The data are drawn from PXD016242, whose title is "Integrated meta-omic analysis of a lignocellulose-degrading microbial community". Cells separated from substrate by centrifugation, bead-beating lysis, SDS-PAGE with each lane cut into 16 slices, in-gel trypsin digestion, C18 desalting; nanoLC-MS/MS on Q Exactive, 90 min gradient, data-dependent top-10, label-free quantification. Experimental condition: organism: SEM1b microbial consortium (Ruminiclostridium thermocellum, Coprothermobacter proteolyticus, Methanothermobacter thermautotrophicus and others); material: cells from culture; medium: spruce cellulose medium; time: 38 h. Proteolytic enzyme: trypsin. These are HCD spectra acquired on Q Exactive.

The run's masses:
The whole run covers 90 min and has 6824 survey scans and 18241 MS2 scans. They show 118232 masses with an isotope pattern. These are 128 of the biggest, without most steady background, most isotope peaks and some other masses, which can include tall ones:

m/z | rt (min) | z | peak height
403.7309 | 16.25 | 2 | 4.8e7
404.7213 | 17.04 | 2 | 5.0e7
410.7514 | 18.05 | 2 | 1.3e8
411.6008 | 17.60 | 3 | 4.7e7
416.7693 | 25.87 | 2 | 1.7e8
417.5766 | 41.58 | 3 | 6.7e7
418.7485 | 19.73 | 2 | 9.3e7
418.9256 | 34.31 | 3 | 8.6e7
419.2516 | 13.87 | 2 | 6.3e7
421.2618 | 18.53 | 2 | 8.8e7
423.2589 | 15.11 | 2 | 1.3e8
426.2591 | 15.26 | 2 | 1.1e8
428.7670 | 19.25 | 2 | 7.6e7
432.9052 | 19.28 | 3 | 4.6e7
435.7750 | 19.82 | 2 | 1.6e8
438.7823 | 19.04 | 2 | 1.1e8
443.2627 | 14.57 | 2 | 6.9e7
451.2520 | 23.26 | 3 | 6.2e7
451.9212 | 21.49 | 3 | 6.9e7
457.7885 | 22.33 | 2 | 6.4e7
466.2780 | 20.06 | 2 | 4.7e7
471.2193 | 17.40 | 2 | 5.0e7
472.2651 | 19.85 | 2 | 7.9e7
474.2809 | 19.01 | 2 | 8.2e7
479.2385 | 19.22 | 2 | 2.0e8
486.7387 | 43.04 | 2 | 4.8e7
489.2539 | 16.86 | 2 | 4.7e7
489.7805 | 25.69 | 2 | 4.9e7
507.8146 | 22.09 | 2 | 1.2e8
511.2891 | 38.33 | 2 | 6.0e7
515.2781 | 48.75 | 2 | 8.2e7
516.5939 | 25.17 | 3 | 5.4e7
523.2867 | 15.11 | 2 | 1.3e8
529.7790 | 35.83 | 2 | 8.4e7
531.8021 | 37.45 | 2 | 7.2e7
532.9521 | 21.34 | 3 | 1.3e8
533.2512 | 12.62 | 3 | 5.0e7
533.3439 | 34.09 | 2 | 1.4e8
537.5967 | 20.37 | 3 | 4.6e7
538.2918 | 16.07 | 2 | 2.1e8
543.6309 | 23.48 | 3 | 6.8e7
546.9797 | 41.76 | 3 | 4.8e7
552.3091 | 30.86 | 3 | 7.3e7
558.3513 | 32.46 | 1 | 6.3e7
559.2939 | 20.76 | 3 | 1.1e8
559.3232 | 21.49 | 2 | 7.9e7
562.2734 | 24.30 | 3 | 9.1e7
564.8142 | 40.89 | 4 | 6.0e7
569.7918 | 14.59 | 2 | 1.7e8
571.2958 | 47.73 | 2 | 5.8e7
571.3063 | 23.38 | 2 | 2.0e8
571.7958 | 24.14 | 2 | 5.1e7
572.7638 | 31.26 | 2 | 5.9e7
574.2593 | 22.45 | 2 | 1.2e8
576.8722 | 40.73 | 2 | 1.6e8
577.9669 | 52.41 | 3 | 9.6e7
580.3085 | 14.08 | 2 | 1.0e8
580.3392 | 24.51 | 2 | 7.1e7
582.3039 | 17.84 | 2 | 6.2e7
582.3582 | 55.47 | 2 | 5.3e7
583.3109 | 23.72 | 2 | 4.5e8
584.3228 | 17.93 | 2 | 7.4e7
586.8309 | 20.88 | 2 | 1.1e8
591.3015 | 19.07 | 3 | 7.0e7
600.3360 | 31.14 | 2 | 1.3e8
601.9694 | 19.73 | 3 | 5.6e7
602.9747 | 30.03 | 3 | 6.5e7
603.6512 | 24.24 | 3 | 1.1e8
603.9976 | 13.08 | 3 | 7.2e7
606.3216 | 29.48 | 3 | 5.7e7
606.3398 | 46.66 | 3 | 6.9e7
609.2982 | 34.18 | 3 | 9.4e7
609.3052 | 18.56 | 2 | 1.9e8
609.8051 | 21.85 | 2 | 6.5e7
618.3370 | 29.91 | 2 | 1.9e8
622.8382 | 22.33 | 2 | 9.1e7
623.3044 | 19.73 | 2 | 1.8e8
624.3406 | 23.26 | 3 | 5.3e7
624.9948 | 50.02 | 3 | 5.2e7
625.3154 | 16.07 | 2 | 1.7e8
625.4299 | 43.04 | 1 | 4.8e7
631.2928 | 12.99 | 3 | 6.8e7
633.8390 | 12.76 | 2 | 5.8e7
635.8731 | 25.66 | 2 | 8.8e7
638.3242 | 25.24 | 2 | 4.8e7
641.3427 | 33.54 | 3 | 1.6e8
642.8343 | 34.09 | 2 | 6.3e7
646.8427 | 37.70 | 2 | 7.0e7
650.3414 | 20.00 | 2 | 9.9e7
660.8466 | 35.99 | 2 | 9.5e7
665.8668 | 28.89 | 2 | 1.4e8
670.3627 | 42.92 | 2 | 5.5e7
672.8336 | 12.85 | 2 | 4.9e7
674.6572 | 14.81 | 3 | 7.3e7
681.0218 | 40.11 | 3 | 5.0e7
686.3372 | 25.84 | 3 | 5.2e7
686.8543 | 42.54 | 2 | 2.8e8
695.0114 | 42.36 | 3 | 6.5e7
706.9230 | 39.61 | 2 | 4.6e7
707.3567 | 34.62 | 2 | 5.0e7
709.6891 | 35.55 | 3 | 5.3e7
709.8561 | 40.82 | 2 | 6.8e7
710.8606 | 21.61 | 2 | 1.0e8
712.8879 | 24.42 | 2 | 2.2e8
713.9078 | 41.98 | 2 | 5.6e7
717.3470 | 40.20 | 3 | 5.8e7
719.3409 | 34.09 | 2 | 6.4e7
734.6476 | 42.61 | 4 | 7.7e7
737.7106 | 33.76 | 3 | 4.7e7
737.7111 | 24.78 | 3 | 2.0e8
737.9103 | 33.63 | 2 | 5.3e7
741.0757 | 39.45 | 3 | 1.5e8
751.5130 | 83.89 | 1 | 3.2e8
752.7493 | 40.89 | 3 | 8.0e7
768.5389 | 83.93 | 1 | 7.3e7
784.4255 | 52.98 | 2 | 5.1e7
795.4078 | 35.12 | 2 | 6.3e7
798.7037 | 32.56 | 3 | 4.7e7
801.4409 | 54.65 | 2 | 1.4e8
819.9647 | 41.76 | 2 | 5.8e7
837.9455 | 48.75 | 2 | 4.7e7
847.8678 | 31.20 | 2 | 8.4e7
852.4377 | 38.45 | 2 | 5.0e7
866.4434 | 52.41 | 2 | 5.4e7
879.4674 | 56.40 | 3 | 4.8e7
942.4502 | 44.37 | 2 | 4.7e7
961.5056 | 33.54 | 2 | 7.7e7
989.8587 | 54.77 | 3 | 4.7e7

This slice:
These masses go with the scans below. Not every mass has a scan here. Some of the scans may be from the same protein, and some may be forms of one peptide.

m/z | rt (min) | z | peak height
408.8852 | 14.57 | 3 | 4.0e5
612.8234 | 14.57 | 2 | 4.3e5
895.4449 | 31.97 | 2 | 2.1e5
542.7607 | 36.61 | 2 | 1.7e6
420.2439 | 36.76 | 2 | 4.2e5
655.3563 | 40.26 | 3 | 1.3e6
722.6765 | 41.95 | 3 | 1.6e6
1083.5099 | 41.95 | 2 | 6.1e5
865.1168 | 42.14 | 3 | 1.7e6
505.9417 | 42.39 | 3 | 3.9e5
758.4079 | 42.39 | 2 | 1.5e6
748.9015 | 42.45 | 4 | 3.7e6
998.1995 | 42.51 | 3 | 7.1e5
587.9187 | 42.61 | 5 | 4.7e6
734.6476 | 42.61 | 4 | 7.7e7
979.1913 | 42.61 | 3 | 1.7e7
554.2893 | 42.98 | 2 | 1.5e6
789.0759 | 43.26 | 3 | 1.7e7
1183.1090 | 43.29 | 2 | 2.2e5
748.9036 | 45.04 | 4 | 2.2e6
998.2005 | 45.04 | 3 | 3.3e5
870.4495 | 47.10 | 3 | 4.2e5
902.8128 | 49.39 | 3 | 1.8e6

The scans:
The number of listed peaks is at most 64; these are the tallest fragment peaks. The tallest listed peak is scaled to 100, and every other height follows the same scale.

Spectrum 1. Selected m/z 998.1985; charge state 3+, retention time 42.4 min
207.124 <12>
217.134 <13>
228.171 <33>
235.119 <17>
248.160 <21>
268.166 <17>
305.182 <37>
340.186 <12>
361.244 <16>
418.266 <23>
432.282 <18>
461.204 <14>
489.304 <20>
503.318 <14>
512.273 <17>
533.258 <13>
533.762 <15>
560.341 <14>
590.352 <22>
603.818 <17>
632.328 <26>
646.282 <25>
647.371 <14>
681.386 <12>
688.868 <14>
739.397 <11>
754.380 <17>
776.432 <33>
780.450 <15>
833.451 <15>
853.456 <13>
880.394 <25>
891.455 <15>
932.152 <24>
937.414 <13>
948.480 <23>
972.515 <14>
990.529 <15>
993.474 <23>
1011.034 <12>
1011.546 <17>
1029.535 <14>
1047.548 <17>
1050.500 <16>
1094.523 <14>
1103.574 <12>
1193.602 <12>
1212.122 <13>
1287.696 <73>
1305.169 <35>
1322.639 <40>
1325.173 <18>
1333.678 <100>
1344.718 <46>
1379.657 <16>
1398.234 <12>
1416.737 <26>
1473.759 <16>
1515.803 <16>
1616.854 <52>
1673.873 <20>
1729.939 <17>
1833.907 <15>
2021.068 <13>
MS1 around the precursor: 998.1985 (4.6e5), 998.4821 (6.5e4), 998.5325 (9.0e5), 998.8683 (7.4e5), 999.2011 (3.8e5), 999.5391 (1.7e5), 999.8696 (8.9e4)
Leading candidate: VVKPFTDANPH(+57.02)ITVEPTVVDWSAALTK - leaning
Fragment annotation:
- 1333.678: y24(2+)
- 1287.696: y12
- 1616.854: y15
- 228.171: internal VK
- 776.432: y7
- 632.328: b11(2+)
- 1416.737: y13
- 646.282: internal PFTDAN
- 932.152: y25(3+)
- 590.352: y6
- 248.160: y2
- 432.282: y4
- 1325.173: y24-NH3(2+)
- 512.273: internal PTVVD
- 1729.939: y16
- 361.244: y3
- 1515.803: y14
- 891.455: y8
- 990.529: y9
- 503.318: y5
- 461.204: internal PFTD
- 972.515: b9
- 688.868: b12(2+)
- 2021.068: y18
- 853.456: b15(2+)
- 1103.574: y20(2+)
- 1193.602: b21-NH3(2+)
- 1011.034: y18(2+)
- 739.397: b13(2+)

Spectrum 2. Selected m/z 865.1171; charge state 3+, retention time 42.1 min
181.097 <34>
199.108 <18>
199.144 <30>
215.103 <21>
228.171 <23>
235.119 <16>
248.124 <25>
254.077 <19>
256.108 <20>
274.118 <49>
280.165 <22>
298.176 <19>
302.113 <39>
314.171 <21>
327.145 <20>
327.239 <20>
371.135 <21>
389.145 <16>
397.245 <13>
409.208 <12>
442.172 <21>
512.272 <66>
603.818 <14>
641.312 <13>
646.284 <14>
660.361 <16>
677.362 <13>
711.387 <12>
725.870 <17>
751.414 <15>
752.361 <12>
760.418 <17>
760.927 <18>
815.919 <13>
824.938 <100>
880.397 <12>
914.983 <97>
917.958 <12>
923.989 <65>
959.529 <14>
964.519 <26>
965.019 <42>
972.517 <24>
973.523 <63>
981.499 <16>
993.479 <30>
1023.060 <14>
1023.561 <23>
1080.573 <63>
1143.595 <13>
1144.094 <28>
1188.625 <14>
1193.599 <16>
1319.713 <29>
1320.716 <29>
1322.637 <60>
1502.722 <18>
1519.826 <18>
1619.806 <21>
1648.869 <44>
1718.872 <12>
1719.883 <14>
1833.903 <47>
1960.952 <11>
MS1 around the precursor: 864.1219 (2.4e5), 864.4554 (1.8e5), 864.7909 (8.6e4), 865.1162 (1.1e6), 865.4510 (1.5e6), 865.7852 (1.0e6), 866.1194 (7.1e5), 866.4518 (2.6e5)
Leading candidate: VVKPFTDANPHITVEPTVVDWSAA - confident
Fragment annotation:
- 824.938: b15(2+)
- 914.983: b17-H2O(2+)
- 512.272: internal PTVVD
- 923.989: b17(2+)
- 1080.573: b20(2+)
- 973.523: b18(2+)
- 274.118: internal WS
- 1648.869: b15
- 965.019: b18-H2O(2+)+i
- 302.113: internal DW
- 181.097: internal PT-H2O
- 199.144: b2
- 1320.716: b12+i
- 1319.713: b12
- 964.519: b18-H2O(2+)
- 248.124: y3
- 972.517: b9
- 228.171: internal VK
- 1023.561: b19(2+)+i
- 280.165: internal PTV-H2O
- 314.171: internal VVD
- 215.103: internal VD
- 371.135: internal DWS-H2O
- 327.239: b3
- 256.108: internal WS-H2O
- 298.176: internal PTV
- 1519.826: b14
- 199.108: internal PT
- 760.418: b14(2+)
- 660.361: b12(2+)
- 389.145: internal DWS
- 235.119: internal PH
- 751.414: b14-H2O(2+)
- 603.818: b11(2+)
- 1023.060: b19(2+)
- 646.284: internal PFTDAN
- 1188.625: b11-H2O
- 677.362: internal PHITVE
- 397.245: internal PTVV

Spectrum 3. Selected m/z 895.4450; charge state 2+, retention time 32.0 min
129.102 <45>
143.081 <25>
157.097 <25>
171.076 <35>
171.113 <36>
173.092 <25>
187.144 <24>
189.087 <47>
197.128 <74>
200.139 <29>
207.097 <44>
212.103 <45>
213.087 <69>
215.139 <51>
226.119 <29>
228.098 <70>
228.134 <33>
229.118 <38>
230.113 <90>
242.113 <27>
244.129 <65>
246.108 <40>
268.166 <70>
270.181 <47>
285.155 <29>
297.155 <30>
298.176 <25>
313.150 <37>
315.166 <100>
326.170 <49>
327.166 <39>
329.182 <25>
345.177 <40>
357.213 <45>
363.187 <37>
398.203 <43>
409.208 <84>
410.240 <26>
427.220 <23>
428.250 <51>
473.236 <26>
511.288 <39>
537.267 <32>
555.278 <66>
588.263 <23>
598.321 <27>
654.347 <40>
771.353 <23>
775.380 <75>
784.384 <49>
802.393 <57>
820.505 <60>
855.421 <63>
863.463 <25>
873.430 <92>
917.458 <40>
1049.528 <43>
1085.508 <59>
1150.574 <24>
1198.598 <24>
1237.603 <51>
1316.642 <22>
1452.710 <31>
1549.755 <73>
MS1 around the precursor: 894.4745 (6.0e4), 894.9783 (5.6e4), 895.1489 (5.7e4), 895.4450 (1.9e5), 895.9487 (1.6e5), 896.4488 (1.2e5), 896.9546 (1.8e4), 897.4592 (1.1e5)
Leading candidate: ITAAATSGEAPDITQVGST - confident
Fragment annotation:
- 315.166: internal TAAA
- 873.430: b10
- 197.128: b2-H2O
- 268.166: b3-H2O
- 555.278: internal PDITQ
- 244.129: internal TAA
- 855.421: b10-H2O
- 1085.508: b12
- 802.393: b9
- 428.250: b5
- 215.139: b2
- 784.384: b9-H2O
- 326.170: internal PDI
- 189.087: y2-H2O
- 357.213: b4
- 207.097: y2
- 345.177: y4-H2O
- 654.347: internal PDITQV
- 246.108: y3-H2O
- 917.458: y9
- 511.288: b6-H2O
- 363.187: y4
- 285.155: internal QVG
- 226.119: internal TAA-H2O
- 598.321: b7-H2O
- 410.240: b5-H2O
- 473.236: y5-H2O
- 329.182: internal TQV
- 1198.598: b13
- 187.144: a2
- 427.220: internal PDIT

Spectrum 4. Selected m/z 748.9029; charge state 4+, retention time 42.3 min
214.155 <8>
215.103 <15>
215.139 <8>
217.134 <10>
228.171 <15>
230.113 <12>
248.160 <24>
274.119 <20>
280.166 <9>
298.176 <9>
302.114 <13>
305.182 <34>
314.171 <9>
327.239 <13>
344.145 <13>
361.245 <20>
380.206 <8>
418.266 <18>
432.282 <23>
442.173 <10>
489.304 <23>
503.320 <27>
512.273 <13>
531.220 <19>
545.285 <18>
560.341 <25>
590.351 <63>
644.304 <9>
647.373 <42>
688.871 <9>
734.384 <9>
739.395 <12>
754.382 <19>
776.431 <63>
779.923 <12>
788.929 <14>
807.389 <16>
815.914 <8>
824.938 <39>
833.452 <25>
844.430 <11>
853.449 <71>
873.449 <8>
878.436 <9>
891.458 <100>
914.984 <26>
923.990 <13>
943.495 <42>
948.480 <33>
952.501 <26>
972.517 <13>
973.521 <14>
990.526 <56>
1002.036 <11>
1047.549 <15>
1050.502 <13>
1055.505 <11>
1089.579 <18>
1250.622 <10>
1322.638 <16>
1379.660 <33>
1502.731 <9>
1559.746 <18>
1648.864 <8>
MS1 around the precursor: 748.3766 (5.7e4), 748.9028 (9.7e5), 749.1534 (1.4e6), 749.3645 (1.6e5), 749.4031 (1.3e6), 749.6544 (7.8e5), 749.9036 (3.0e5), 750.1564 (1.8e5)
Leading candidate: VVKPFTDANPH(+57.02)ITVEPTVVDWSAALTK - leaning
Fragment annotation:
- 891.458: y8
- 853.449: b15(2+)
- 776.431: y7
- 590.351: y6
- 990.526: y9
- 943.495: b17-H2O(2+)
- 503.320: y5
- 952.501: b17(2+)
- 248.160: y2
- 432.282: y4
- 274.119: internal WS
- 361.245: y3
- 228.171: internal VK
- 215.103: internal VD
- 788.929: b14(2+)
- 973.521: b9+i
- 972.517: b9
- 327.239: b3
- 302.114: internal DW
- 512.273: internal PTVVD
- 779.923: b14-H2O(2+)
- 230.113: internal SAA
- 739.395: b13(2+)
- 1002.036: b18(2+)
- 314.171: internal VVD
- 688.871: b12(2+)
- 298.176: internal PTV
- 280.166: internal PTV-H2O
- 734.384: internal PH(+57.02)ITVE
- 215.139: internal IT
- 380.206: y7-NH3(2+)
- 873.449: y8-H2O

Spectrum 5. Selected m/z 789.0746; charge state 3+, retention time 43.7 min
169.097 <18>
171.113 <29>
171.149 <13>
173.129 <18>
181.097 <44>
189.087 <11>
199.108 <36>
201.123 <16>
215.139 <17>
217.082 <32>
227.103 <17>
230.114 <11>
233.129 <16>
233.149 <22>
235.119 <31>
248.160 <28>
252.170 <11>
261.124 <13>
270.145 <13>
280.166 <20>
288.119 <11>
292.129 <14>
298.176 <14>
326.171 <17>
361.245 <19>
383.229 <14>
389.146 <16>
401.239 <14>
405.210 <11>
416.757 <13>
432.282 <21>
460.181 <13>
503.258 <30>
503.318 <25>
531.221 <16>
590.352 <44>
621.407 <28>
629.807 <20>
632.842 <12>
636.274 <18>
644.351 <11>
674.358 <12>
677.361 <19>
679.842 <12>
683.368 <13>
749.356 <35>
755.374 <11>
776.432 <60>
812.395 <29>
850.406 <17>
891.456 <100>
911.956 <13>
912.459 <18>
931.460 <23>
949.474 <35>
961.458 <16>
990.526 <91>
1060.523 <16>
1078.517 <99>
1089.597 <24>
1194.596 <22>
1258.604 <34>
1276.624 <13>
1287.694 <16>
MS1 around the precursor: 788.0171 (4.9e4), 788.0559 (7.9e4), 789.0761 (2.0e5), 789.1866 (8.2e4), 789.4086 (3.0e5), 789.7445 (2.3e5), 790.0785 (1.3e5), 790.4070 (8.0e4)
Leading candidate: TDANPHITVEPTVVDWSAALTK - confident
Fragment annotation:
- 891.456: y8
- 1078.517: b10
- 990.526: y9
- 776.432: y7
- 181.097: internal PT-H2O
- 590.352: y6
- 199.108: internal PT
- 949.474: b9
- 749.356: b7
- 1258.604: b12-H2O
- 217.082: b2
- 235.119: internal PH
- 171.113: internal PT-CO
- 248.160: y2
- 503.318: y5
- 1089.597: y10
- 931.460: b9-H2O
- 432.282: y4
- 629.807: b12-H2O(2+)
- 280.166: internal PTV-H2O
- 361.245: y3
- 677.361: internal PHITVE
- 636.274: b6
- 173.129: internal TV-CO
- 326.171: internal VEP
- 227.103: internal EP
- 215.139: internal IT
- 850.406: b8
- 1287.694: y12
- 389.146: internal DWS
- 201.123: internal TV
- 298.176: internal PTV
- 460.181: internal DWSA
- 1276.624: b12
- 288.119: b3
- 644.351: y12(2+)
- 230.114: internal SAA
- 189.087: a2

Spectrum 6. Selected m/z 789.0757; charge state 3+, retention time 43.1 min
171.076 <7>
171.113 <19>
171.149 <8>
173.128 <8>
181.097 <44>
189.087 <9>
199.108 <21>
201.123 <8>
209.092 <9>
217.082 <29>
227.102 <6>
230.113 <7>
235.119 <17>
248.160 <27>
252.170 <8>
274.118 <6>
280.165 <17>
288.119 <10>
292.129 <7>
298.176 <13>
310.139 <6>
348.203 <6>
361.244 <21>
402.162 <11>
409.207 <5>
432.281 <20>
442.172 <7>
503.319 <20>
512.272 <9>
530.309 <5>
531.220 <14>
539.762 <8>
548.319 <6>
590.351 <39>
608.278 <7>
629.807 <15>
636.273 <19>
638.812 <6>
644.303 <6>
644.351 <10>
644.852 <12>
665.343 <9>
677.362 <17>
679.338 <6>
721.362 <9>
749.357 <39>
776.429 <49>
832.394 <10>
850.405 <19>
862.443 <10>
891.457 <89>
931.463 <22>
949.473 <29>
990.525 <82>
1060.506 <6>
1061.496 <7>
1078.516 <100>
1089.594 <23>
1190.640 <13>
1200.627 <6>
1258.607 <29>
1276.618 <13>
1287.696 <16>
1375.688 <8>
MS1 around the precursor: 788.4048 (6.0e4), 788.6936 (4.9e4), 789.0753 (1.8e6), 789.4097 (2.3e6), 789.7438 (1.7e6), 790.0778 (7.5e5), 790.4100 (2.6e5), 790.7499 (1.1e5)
The same precursor as scan 5. Shared peaks include that scan's y5, y6, y7, y8, y9, y10, y12 and y12(2+).
Leading candidate: TDANPHITVEPTVVDWSAALTK - confident
Fragment annotation:
- 1078.516: b10
- 891.457: y8
- 990.525: y9
- 776.429: y7
- 181.097: internal PT-H2O
- 590.351: y6
- 749.357: b7
- 217.082: b2
- 949.473: b9
- 1258.607: b12-H2O
- 248.160: y2
- 1089.594: y10
- 931.463: b9-H2O
- 199.108: internal PT
- 361.244: y3
- 503.319: y5
- 432.281: y4
- 636.273: b6
- 850.405: b8
- 171.113: internal PT-CO
- 280.165: internal PTV-H2O
- 235.119: internal PH
- 677.362: internal PHITVE
- 1287.696: y12
- 629.807: b12-H2O(2+)
- 298.176: internal PTV
- 1190.640: y11
- 1276.618: b12
- 644.852: y12(2+)+i
- 402.162: b4
- 644.351: y12(2+)
- 288.119: b3
- 832.394: b8-H2O
- 512.272: internal PTVVD
- 721.362: a7
- 189.087: a2
- 209.092: internal EP-H2O
- 173.128: internal TV-CO
- 1375.688: b13
- 539.762: b10(2+)
- 201.123: internal TV
- 1061.496: b10-NH3
- 230.113: internal SAA
- 608.278: a6
- 227.102: internal EP
- 348.203: internal PHI
- 274.118: internal WS
- 679.338: b13-H2O(2+)
- 638.812: b12(2+)
- 548.319: internal PHITV
- 1060.506: b10-H2O

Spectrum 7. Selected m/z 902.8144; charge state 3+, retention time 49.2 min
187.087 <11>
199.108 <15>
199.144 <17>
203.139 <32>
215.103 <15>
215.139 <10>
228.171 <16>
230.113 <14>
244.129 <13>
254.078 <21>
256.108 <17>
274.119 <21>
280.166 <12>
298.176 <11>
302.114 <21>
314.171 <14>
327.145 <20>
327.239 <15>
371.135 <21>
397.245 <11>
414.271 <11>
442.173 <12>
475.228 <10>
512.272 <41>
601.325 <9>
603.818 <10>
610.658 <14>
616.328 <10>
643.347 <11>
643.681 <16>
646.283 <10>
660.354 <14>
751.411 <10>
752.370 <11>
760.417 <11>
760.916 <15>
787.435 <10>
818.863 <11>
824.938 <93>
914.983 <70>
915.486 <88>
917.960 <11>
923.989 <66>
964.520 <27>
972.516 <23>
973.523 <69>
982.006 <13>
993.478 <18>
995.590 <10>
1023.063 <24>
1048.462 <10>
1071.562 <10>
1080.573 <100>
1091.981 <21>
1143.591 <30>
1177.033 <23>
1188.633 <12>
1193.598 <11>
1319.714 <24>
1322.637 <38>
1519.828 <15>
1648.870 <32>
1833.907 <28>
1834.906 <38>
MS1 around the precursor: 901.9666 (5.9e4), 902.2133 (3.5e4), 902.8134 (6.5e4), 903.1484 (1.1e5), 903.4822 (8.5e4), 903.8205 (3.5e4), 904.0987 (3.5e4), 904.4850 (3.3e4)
Compared with scan 2, the neutral mass is about 113.09 Da heavier. Shared peaks include that scan's b14, b14(2+), b15, b15(2+), b17(2+), b18(2+), b19(2+) and b20(2+).
Leading candidate: VVKPFTDANPHITVEPTVVDWSAAL - confident
Fragment annotation:
- 1080.573: b20(2+)
- 824.938: b15(2+)
- 915.486: b17-H2O(2+)+i
- 914.983: b17-H2O(2+)
- 973.523: b18(2+)
- 923.989: b17(2+)
- 512.272: internal PTVVD
- 203.139: y2
- 1648.870: b15
- 964.520: b18-H2O(2+)
- 1319.714: b12
- 1023.063: b19(2+)
- 972.516: b9
- 274.119: internal WS
- 302.114: internal DW
- 199.144: b2
- 256.108: internal WS-H2O
- 228.171: internal VK
- 215.103: internal VD
- 1519.828: b14
- 760.916: b14(2+)+i
- 199.108: internal PT
- 327.239: b3
- 230.113: internal SAA
- 660.354: b12(2+)
- 314.171: internal VVD
- 280.166: internal PTV-H2O
- 397.245: internal PTVV
- 298.176: internal PTV
- 760.417: b14(2+)
- 215.139: internal IT
- 646.283: internal PFTDAN
- 603.818: b11(2+)
- 787.435: b7
- 751.411: b14-H2O(2+)
- 1071.562: b20-H2O(2+)

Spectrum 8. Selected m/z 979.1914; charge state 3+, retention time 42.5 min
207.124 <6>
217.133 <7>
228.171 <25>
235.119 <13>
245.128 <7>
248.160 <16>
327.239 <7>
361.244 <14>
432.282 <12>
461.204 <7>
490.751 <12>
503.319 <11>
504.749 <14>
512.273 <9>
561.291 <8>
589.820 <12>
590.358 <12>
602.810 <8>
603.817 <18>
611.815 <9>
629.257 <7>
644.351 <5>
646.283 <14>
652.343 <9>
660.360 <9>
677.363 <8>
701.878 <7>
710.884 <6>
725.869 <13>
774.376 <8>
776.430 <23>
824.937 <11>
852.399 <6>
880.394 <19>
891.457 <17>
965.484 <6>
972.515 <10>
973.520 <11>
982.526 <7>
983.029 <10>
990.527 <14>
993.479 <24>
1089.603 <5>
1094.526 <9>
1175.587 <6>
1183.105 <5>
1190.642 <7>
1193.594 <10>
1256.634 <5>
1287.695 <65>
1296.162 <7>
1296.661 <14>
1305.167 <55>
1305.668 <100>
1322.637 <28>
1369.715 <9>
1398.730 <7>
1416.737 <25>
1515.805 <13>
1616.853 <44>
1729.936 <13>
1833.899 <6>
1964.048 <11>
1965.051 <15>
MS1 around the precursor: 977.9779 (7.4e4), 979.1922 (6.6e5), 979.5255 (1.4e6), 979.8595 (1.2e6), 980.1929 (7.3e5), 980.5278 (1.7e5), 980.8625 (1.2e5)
Compared with scan 7, this peptide measures about 229.13 Da heavier. Shared peaks include scan 7's b3, b9, b11(2+), b12(2+), b15(2+) and b18(2+).
Leading candidate: VVKPFTDANPHITVEPTVVDWSAALTK - confident
Fragment annotation:
- 1305.668: y24(2+)+i
- 1287.695: y12
- 1305.167: y24(2+)
- 1616.853: y15
- 1416.737: y13
- 228.171: internal VK
- 776.430: y7
- 603.817: b11(2+)
- 891.457: y8
- 248.160: y2
- 1965.051: y18+i
- 1296.661: y24-NH3(2+)
- 646.283: internal PFTDAN
- 990.527: y9
- 361.244: y3
- 1729.936: y16
- 1515.805: y14
- 235.119: internal PH
- 432.282: y4
- 1964.048: y18
- 824.937: b15(2+)
- 503.319: y5
- 973.520: b18(2+)
- 972.515: b9
- 983.029: y18(2+)+i
- 512.273: internal PTVVD
- 660.360: b12(2+)
- 677.363: internal PHITVE
- 327.239: b3
- 461.204: internal PFTD
- 1190.642: y11
- 217.133: internal PF-CO
- 245.128: internal PF
- 1296.162: y24-H2O(2+)
- 1398.730: y13-H2O
- 701.878: b13-H2O(2+)
- 982.526: y18(2+)
- 207.124: internal PH-CO
- 710.884: b13(2+)
- 1183.105: y22(2+)
- 1089.603: y10
- 1256.634: y23(2+)
- 644.351: y12(2+)

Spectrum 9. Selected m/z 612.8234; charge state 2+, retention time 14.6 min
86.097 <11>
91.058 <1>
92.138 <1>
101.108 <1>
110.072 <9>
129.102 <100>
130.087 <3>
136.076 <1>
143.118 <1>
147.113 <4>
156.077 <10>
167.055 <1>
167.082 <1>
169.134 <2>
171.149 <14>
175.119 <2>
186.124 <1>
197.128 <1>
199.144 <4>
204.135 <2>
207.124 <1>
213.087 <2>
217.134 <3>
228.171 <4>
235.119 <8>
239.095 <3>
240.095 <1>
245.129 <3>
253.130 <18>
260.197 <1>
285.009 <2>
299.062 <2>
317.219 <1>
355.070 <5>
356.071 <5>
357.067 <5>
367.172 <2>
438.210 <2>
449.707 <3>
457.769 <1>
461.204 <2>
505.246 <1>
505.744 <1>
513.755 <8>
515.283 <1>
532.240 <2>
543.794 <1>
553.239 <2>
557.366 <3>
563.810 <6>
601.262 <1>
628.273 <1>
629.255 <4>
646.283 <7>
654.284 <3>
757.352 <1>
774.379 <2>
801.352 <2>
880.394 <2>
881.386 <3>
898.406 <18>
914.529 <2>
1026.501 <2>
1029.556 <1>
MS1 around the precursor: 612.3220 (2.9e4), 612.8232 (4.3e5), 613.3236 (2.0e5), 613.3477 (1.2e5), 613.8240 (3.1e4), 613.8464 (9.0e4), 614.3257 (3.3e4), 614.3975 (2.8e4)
Leading candidate: VVKPFTDANPH - confident
Fragment annotation:
- 898.406: y8
- 253.130: y2
- 171.149: a2
- 156.077: y1
- 110.072: imm H
- 513.755: y9(2+)
- 235.119: y2-H2O
- 646.283: internal PFTDAN
- 199.144: b2
- 449.707: y8(2+)
- 654.284: y6
- 881.386: y8-NH3
- 801.352: y7
- 438.210: y4
- 461.204: internal PFTD
- 1026.501: y9
- 880.394: y8-H2O
- 532.240: internal PFTDA
- 553.239: y5
- 367.172: y3
- 101.108: imm K
- 505.744: y9-NH3(2+)+i
- 505.246: y9-NH3(2+)

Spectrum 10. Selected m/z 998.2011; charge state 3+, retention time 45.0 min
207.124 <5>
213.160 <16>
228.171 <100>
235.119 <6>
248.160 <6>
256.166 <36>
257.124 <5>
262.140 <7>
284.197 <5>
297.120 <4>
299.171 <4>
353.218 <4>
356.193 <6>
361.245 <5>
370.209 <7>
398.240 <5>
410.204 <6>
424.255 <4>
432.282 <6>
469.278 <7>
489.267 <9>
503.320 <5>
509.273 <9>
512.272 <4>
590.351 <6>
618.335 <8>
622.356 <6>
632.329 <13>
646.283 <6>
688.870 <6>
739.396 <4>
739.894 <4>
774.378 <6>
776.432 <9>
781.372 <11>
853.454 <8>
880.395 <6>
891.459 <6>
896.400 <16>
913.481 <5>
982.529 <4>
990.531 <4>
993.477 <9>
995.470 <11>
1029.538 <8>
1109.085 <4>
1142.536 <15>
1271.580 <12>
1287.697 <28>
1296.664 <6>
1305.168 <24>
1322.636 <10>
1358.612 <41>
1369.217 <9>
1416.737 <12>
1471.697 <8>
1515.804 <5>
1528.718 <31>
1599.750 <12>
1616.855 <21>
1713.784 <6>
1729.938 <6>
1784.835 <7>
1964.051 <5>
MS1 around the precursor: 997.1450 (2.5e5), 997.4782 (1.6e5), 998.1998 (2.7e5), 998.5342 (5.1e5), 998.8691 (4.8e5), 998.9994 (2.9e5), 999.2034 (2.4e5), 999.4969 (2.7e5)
Against scan 8, the neutral mass is about 57.03 Da heavier. Shared peaks include scan 8's y12, y13, y14, y15, y16, y18, y18(2+) and y24(2+). Shifted by that mass, divided by the ion's charge: that scan's b9 to 1029.538, b11(2+) to 632.329, b12(2+) to 688.870, b13(2+) to 739.396, b15(2+) to 853.454.
Leading candidate: (+57.02)-VVKPFTDANPHITVEPTVVDWSAALTK - tentative
Fragment annotation:
- 228.171: a2
- 256.166: b2
- 1287.697: y12
- 1305.168: y24(2+)
- 1616.855: y15
- 632.329: b11(2+)
- 1416.737: y13
- 776.432: y7
- 1369.217: y25(2+)
- 853.454: b15(2+)
- 1029.538: b9
- 688.870: b12(2+)
- 248.160: y2
- 1729.938: y16
- 646.283: internal PFTDAN
- 891.459: y8
- 432.282: y4
- 590.351: y6
- 235.119: internal PH
- 1296.664: y24-NH3(2+)
- 361.245: y3
- 1515.804: y14
- 1964.051: y18
- 207.124: internal PH-CO
- 503.320: y5
- 982.529: y18(2+)
- 990.531: y9
- 739.894: b13(2+)+i
- 739.396: b13(2+)
- 1109.085: b20(2+)
- 512.272: internal PTVVD

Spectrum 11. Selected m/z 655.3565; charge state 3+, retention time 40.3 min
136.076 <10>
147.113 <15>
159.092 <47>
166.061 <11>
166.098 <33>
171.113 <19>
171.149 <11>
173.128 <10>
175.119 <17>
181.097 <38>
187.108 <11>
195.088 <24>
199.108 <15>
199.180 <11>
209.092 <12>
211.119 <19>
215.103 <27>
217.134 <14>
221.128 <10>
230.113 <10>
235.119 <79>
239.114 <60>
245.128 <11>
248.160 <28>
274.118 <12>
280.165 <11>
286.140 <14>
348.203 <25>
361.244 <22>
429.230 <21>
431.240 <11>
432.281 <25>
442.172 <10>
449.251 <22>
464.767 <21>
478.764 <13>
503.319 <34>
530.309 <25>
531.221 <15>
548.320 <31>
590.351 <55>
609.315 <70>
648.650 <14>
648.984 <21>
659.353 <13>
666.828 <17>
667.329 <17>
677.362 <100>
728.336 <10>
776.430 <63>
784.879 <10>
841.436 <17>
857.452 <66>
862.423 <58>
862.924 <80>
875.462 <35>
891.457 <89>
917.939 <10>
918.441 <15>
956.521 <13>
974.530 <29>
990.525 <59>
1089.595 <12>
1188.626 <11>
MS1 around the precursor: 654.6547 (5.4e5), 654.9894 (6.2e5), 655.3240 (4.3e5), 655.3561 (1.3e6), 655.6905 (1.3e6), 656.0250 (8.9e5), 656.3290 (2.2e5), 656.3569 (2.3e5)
Relative to scan 5, this peptide measures about 401.15 Da lighter. The peaks in common include that scan's y3, y4, y5, y6, y7, y8, y9 and y10. Shifted by that mass: that scan's b6 to 235.119 (b2 here), b7 to 348.203 (b3 here), b8 to 449.251 (b4 here), b9 to 548.320 (b5 here), b10 to 677.362 (b6 here).
Leading candidate: PHITVEPTVVDWSAALTK - confident
Fragment annotation:
- 677.362: b6
- 891.457: y8
- 235.119: b2
- 857.452: b8-H2O
- 776.430: y7
- 990.525: y9
- 590.351: y6
- 159.092: imm W
- 181.097: internal PT-H2O
- 875.462: b8
- 503.319: y5
- 548.320: b5
- 974.530: b9
- 248.160: y2
- 215.103: internal VD
- 432.281: y4
- 530.309: b5-H2O
- 348.203: b3
- 361.244: y3
- 449.251: b4
- 429.230: b8-H2O(2+)
- 171.113: internal PT-CO
- 147.113: y1
- 199.108: internal PT
- 659.353: b6-H2O
- 956.521: b9-H2O
- 478.764: b9-H2O(2+)
- 1089.595: y10
- 274.118: internal WS
- 431.240: b4-H2O
- 187.108: internal VD-CO
- 1188.626: b11
- 230.113: internal SAA

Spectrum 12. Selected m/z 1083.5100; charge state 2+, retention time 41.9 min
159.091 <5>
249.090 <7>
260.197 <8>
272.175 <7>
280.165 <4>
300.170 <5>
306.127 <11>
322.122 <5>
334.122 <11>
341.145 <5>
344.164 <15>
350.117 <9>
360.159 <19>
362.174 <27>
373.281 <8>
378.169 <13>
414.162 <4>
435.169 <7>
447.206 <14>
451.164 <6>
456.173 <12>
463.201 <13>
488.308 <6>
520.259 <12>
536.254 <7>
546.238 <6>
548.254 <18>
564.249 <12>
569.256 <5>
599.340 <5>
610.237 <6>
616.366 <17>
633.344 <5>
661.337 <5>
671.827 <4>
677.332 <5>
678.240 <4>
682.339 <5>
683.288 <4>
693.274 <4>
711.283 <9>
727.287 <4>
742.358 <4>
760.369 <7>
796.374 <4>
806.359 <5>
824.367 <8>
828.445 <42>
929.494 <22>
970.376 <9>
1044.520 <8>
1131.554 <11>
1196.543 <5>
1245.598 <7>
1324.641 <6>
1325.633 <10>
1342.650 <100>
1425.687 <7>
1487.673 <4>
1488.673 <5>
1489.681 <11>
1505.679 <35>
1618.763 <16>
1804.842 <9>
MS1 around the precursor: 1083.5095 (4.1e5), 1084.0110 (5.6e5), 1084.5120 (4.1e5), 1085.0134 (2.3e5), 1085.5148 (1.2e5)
Leading candidate: LTM(+15.99)WIM(+31.99)PNSDTPDQDLLK - fairly confident
Fragment annotation:
- 1342.650: y12
- 828.445: y7
- 1505.679: y13
- 362.174: b3
- 929.494: y8
- 548.254: b4
- 616.366: y5
- 1618.763: y14
- 344.164: b3-H2O
- 447.206: internal M(+15.99)WI
- 463.201: internal WIM(+31.99)
- 456.173: internal PDQD
- 520.259: a4
- 306.127: internal M(+15.99)W-CO
- 1131.554: y10
- 334.122: internal M(+15.99)W
- 1325.633: y12-NH3
- 1804.842: y15
- 824.367: b6
- 260.197: y2
- 1044.520: y9
- 373.281: y3
- 760.369: b6-CH4SO
- 1245.598: y11
- 249.090: internal TM(+15.99)
- 272.175: internal WI-CO
- 435.169: internal TM(+15.99)W
- 1324.641: y12-H2O
- 610.237: internal M(+15.99)WIM(+31.99)
- 488.308: y4
- 569.256: internal PDQDL
- 300.170: internal WI
- 159.091: imm W
- 1488.673: y13-H2O+i
- 341.145: internal PDQ
- 633.344: a5
- 806.359: b6-H2O
- 599.340: y5-NH3
- 661.337: b5
- 682.339: internal PDQDLL
- 1487.673: y13-H2O
- 796.374: a6
- 671.827: y12(2+)
- 414.162: internal PNSD

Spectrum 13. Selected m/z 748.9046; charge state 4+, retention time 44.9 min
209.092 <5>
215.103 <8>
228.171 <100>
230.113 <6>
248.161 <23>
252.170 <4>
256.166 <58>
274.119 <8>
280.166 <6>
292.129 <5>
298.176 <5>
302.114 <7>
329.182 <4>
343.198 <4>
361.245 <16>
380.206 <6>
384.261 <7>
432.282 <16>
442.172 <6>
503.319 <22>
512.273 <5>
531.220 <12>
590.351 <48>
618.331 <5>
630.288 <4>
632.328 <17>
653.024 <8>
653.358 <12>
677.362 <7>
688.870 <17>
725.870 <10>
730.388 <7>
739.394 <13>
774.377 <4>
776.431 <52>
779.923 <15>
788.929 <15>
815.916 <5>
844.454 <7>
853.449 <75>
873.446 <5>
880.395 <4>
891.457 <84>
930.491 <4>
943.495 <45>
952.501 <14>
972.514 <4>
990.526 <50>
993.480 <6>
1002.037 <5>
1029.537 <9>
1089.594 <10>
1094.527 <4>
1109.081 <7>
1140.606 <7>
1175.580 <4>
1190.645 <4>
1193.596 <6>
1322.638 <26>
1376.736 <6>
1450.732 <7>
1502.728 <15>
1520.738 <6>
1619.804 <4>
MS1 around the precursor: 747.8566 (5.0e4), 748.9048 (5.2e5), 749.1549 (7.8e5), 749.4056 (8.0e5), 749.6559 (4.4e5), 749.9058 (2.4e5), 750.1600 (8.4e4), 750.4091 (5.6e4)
Compared with scan 8, the neutral mass is about 57.04 Da heavier. Recurring here: scan 8's y3, y4, y5, y7, y8, y9, y10 and y11. Shifted by that mass, divided by the ion's charge: scan 8's b9 to 1029.537, b11(2+) to 632.328, b12(2+) to 688.870, b13(2+) to 739.394, b15(2+) to 853.449.
Leading candidate: (+57.02)-VVKPFTDANPHITVEPTVVDWSAALTK - tentative; VVK(+57.02)PFTDANPHITVEPTVVDWSAALTK - doubtful
Localization is not certain.
Fragment annotation, taking the likeliest candidate:
- 228.171: a2
- 891.457: y8
- 853.449: b15(2+)
- 256.166: b2
- 776.431: y7
- 990.526: y9
- 590.351: y6
- 943.495: b17-H2O(2+)
- 248.161: y2
- 503.319: y5
- 688.870: b12(2+)
- 632.328: b11(2+)
- 432.282: y4
- 361.245: y3
- 779.923: b14-H2O(2+)
- 788.929: b14(2+)
- 952.501: b17(2+)
- 739.394: b13(2+)
- 1089.594: y10
- 1029.537: b9
- 215.103: internal VD
- 274.119: internal WS
- 677.362: internal PHITVE
- 384.261: b3
- 730.388: b13-H2O(2+)
- 302.114: internal DW
- 844.454: b7
- 1109.081: b20(2+)
- 1376.736: b12
- 230.113: internal SAA
- 380.206: y7-NH3(2+)
- 280.166: internal PTV-H2O
- 873.446: y8-H2O
- 1002.037: b18(2+)
- 298.176: internal PTV
- 512.273: internal PTVVD
- 972.514: y9-H2O
- 343.198: internal SAAL
- 1190.645: y11

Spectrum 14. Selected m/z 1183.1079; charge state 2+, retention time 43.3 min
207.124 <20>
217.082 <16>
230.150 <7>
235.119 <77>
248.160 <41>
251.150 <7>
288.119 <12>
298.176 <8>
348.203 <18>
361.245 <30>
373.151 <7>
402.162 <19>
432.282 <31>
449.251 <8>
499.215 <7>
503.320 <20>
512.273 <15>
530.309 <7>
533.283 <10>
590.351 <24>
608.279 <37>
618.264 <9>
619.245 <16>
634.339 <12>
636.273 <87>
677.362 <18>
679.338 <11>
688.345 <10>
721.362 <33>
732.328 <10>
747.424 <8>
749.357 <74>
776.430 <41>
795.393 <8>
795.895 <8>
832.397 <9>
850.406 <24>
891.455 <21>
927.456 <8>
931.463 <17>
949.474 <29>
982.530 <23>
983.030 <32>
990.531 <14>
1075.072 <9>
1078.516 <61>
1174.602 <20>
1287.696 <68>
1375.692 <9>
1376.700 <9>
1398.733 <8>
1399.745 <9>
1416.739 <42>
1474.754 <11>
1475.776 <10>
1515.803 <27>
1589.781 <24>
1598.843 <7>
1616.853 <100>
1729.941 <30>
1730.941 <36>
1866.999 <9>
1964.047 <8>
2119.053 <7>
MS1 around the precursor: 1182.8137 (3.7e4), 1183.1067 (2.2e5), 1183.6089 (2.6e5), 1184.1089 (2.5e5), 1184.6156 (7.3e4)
The same neutral mass as scan 5, at another charge and at about the same time. The peaks in common include that scan's y3, y4, y5, y6, y7, y8, y9 and y12.
Leading candidate: TDANPHITVEPTVVDWSAALTK - confident
Fragment annotation:
- 1616.853: y15
- 636.273: b6
- 235.119: internal PH
- 749.357: b7
- 1287.696: y12
- 1078.516: b10
- 1416.739: y13
- 776.430: y7
- 248.160: y2
- 608.279: a6
- 1730.941: y16+i
- 721.362: a7
- 983.030: y18(2+)+i
- 432.282: y4
- 361.245: y3
- 1729.941: y16
- 949.474: b9
- 1515.803: y14
- 1589.781: b15
- 850.406: b8
- 590.351: y6
- 982.530: y18(2+)
- 891.455: y8
- 503.320: y5
- 207.124: internal PH-CO
- 1174.602: prec-NH3(2+)
- 402.162: b4
- 677.362: internal PHITVE
- 348.203: internal PHI
- 931.463: b9-H2O
- 217.082: b2
- 619.245: b6-NH3
- 512.273: internal PTVVD
- 990.531: y9
- 288.119: b3
- 1474.754: b14
- 679.338: b13-H2O(2+)
- 688.345: b13(2+)
- 732.328: b7-NH3
- 1376.700: b13+i
- 832.397: b8-H2O
- 1866.999: y17
- 1375.692: b13
- 1399.745: y13-H2O+i
- 1075.072: y20(2+)
- 618.264: b6-H2O
- 1964.047: y18
- 795.895: b15(2+)+i
- 795.393: b15(2+)
- 449.251: internal PHIT
- 1398.733: y13-H2O
- 298.176: internal PTV
- 1598.843: y15-H2O
- 499.215: b5
- 230.150: y2-H2O
- 251.150: internal HI

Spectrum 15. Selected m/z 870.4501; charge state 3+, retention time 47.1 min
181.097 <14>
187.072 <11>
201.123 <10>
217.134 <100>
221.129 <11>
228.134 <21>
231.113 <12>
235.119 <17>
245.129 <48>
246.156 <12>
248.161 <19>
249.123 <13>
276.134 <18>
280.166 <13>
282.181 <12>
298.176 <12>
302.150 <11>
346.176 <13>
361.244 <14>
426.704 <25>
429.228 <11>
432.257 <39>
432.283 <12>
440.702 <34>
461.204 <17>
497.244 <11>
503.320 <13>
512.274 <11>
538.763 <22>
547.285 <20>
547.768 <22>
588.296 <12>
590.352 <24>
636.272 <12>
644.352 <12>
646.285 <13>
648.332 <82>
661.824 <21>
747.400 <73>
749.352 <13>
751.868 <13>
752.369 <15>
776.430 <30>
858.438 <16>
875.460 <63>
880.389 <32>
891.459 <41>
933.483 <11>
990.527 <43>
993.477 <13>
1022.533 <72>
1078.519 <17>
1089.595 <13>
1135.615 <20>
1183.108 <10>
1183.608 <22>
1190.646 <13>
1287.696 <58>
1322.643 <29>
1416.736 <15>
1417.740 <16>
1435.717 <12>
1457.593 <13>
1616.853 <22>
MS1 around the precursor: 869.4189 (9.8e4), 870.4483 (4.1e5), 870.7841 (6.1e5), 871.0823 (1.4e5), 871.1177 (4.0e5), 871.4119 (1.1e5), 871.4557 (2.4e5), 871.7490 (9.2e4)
Compared with scan 6, this peptide measures about 244.12 Da heavier. Recurring here: scan 6's y6, y7, y8, y9, y10, y11, y12 and y12(2+). Moved by the same mass: that scan's b2 to 461.204 (b4 here), b4 to 646.285 (b6 here), b6 to 880.389 (b8 here), b7 to 993.477 (b9 here), b10 to 1322.643 (b12 here).
Leading candidate: PFTDANPHITVEPTVVDWSAALTK - confident
Fragment annotation:
- 217.134: a2
- 1287.696: y12
- 245.129: b2
- 990.527: y9
- 891.459: y8
- 440.702: b8(2+)
- 880.389: b8
- 776.430: y7
- 1322.643: b12
- 590.352: y6
- 1616.853: y15
- 1183.608: y22(2+)+i
- 547.768: b10(2+)
- 538.763: b10-H2O(2+)
- 661.824: b12(2+)
- 248.161: y2
- 461.204: b4
- 235.119: internal PH
- 1417.740: y13+i
- 1416.736: y13
- 752.369: b14-H2O(2+)+i
- 361.244: y3
- 646.285: b6
- 1089.595: y10
- 280.166: internal PTV-H2O
- 503.320: y5
- 249.123: internal FT
- 993.477: b9
- 346.176: b3
- 1190.646: y11
- 751.868: b14-H2O(2+)
- 644.352: y12(2+)
- 588.296: b11-H2O(2+)
- 298.176: internal PTV
- 432.283: y4
- 231.113: internal FT-H2O
- 187.072: internal DA
- 221.129: internal FT-CO
- 512.274: internal PTVVD
- 497.244: b9(2+)
- 1183.108: y22(2+)
- 201.123: internal TV

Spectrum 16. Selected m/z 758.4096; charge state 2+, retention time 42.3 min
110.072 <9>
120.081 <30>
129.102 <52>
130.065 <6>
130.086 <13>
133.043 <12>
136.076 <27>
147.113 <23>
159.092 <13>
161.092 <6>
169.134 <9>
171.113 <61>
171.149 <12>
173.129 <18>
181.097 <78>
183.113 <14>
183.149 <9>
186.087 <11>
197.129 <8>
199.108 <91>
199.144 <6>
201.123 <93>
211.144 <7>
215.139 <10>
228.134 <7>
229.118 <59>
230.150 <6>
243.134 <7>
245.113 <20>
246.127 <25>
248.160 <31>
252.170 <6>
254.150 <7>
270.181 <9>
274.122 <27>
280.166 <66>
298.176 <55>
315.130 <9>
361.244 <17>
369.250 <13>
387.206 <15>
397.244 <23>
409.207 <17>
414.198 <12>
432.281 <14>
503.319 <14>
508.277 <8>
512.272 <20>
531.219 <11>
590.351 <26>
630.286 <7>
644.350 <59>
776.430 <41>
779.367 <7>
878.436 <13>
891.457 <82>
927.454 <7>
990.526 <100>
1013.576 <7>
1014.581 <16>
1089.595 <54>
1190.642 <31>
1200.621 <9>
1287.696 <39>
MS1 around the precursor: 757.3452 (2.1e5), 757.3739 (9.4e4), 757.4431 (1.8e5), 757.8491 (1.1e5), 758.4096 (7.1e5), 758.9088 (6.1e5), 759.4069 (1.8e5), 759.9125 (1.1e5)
Relative to scan 11, this peptide measures about 448.24 Da lighter. Recurring here: scan 11's y3, y4, y5, y6, y7, y8, y9 and y10. Moved by the same mass: scan 11's b6 to 229.118 (b2 here).
Leading candidate: VEPTVVDWSAALTK - confident
Fragment annotation:
- 990.526: y9
- 201.123: a2
- 199.108: internal PT
- 891.457: y8
- 181.097: internal PT-H2O
- 171.113: internal PT-CO
- 644.350: y12(2+)
- 229.118: b2
- 298.176: a3
- 1089.595: y10
- 129.102: y1-H2O
- 776.430: y7
- 1287.696: y12
- 248.160: y2
- 1190.642: y11
- 590.351: y6
- 147.113: y1
- 397.244: internal PTVV
- 512.272: internal PTVVD
- 361.244: y3
- 409.207: b4-H2O
- 432.281: y4
- 503.319: y5
- 159.092: imm W
- 130.086: y1-NH3
- 171.149: internal VV-CO
- 215.139: internal LT
- 508.277: b5-H2O
- 197.129: internal LT-H2O
- 230.150: y2-H2O
- 199.144: internal VV

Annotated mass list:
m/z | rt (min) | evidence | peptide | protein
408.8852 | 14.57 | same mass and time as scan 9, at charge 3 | VVKPFTDANPH | Extracellular solute-binding protein family 1 (A3DE73)
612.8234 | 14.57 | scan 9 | VVKPFTDANPH | Extracellular solute-binding protein family 1 (A3DE73)
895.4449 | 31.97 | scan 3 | ITAAATSGEAPDITQVGST | Extracellular solute-binding protein family 1 (A3DE73)
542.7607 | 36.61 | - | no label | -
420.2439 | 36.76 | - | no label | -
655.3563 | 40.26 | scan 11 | PHITVEPTVVDWSAALTK | Extracellular solute-binding protein family 1 (A3DE73)
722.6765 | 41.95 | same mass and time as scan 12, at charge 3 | LTM(+15.99)WIM(+31.99)PNSDTPDQDLLK | Extracellular solute-binding protein family 1 (A3DE73)
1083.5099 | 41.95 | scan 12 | LTM(+15.99)WIM(+31.99)PNSDTPDQDLLK | Extracellular solute-binding protein family 1 (A3DE73)
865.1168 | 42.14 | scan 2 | VVKPFTDANPHITVEPTVVDWSAA | Extracellular solute-binding protein family 1 (A3DE73)
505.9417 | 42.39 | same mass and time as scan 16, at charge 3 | VEPTVVDWSAALTK | Extracellular solute-binding protein family 1 (A3DE73)
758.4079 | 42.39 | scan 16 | VEPTVVDWSAALTK | Extracellular solute-binding protein family 1 (A3DE73)
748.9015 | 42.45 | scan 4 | VVKPFTDANPH(+57.02)ITVEPTVVDWSAALTK (uncertain) | Extracellular solute-binding protein family 1 (A3DE73), if the peptide is right
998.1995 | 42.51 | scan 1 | VVKPFTDANPH(+57.02)ITVEPTVVDWSAALTK (uncertain) | Extracellular solute-binding protein family 1 (A3DE73), if the peptide is right
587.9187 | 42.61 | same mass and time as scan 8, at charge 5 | VVKPFTDANPHITVEPTVVDWSAALTK | Extracellular solute-binding protein family 1 (A3DE73)
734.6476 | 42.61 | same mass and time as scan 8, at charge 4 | VVKPFTDANPHITVEPTVVDWSAALTK | Extracellular solute-binding protein family 1 (A3DE73)
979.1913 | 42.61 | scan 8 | VVKPFTDANPHITVEPTVVDWSAALTK | Extracellular solute-binding protein family 1 (A3DE73)
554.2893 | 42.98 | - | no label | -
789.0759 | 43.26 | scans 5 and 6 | TDANPHITVEPTVVDWSAALTK | Extracellular solute-binding protein family 1 (A3DE73)
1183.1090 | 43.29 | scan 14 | TDANPHITVEPTVVDWSAALTK | Extracellular solute-binding protein family 1 (A3DE73)
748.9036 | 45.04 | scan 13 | (+57.02)-VVKPFTDANPHITVEPTVVDWSAALTK (uncertain) | Extracellular solute-binding protein family 1 (A3DE73), if the peptide is right
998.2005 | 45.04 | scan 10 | (+57.02)-VVKPFTDANPHITVEPTVVDWSAALTK (uncertain) | Extracellular solute-binding protein family 1 (A3DE73), if the peptide is right
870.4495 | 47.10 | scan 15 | PFTDANPHITVEPTVVDWSAALTK | Extracellular solute-binding protein family 1 (A3DE73)
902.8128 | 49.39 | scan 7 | VVKPFTDANPHITVEPTVVDWSAAL | Extracellular solute-binding protein family 1 (A3DE73)

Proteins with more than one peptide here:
- Scans 2, 3, 5, 6, 7, 8, 9, 11, 12, 14, 15 and 16: 10 peptides of Extracellular solute-binding protein family 1 (Cthe_1020, A3DE73, Acetivibrio thermocellus). These scans cover residues 52-115 of its 459 residues. Scans 1, 4, 10 and 13 may belong here too.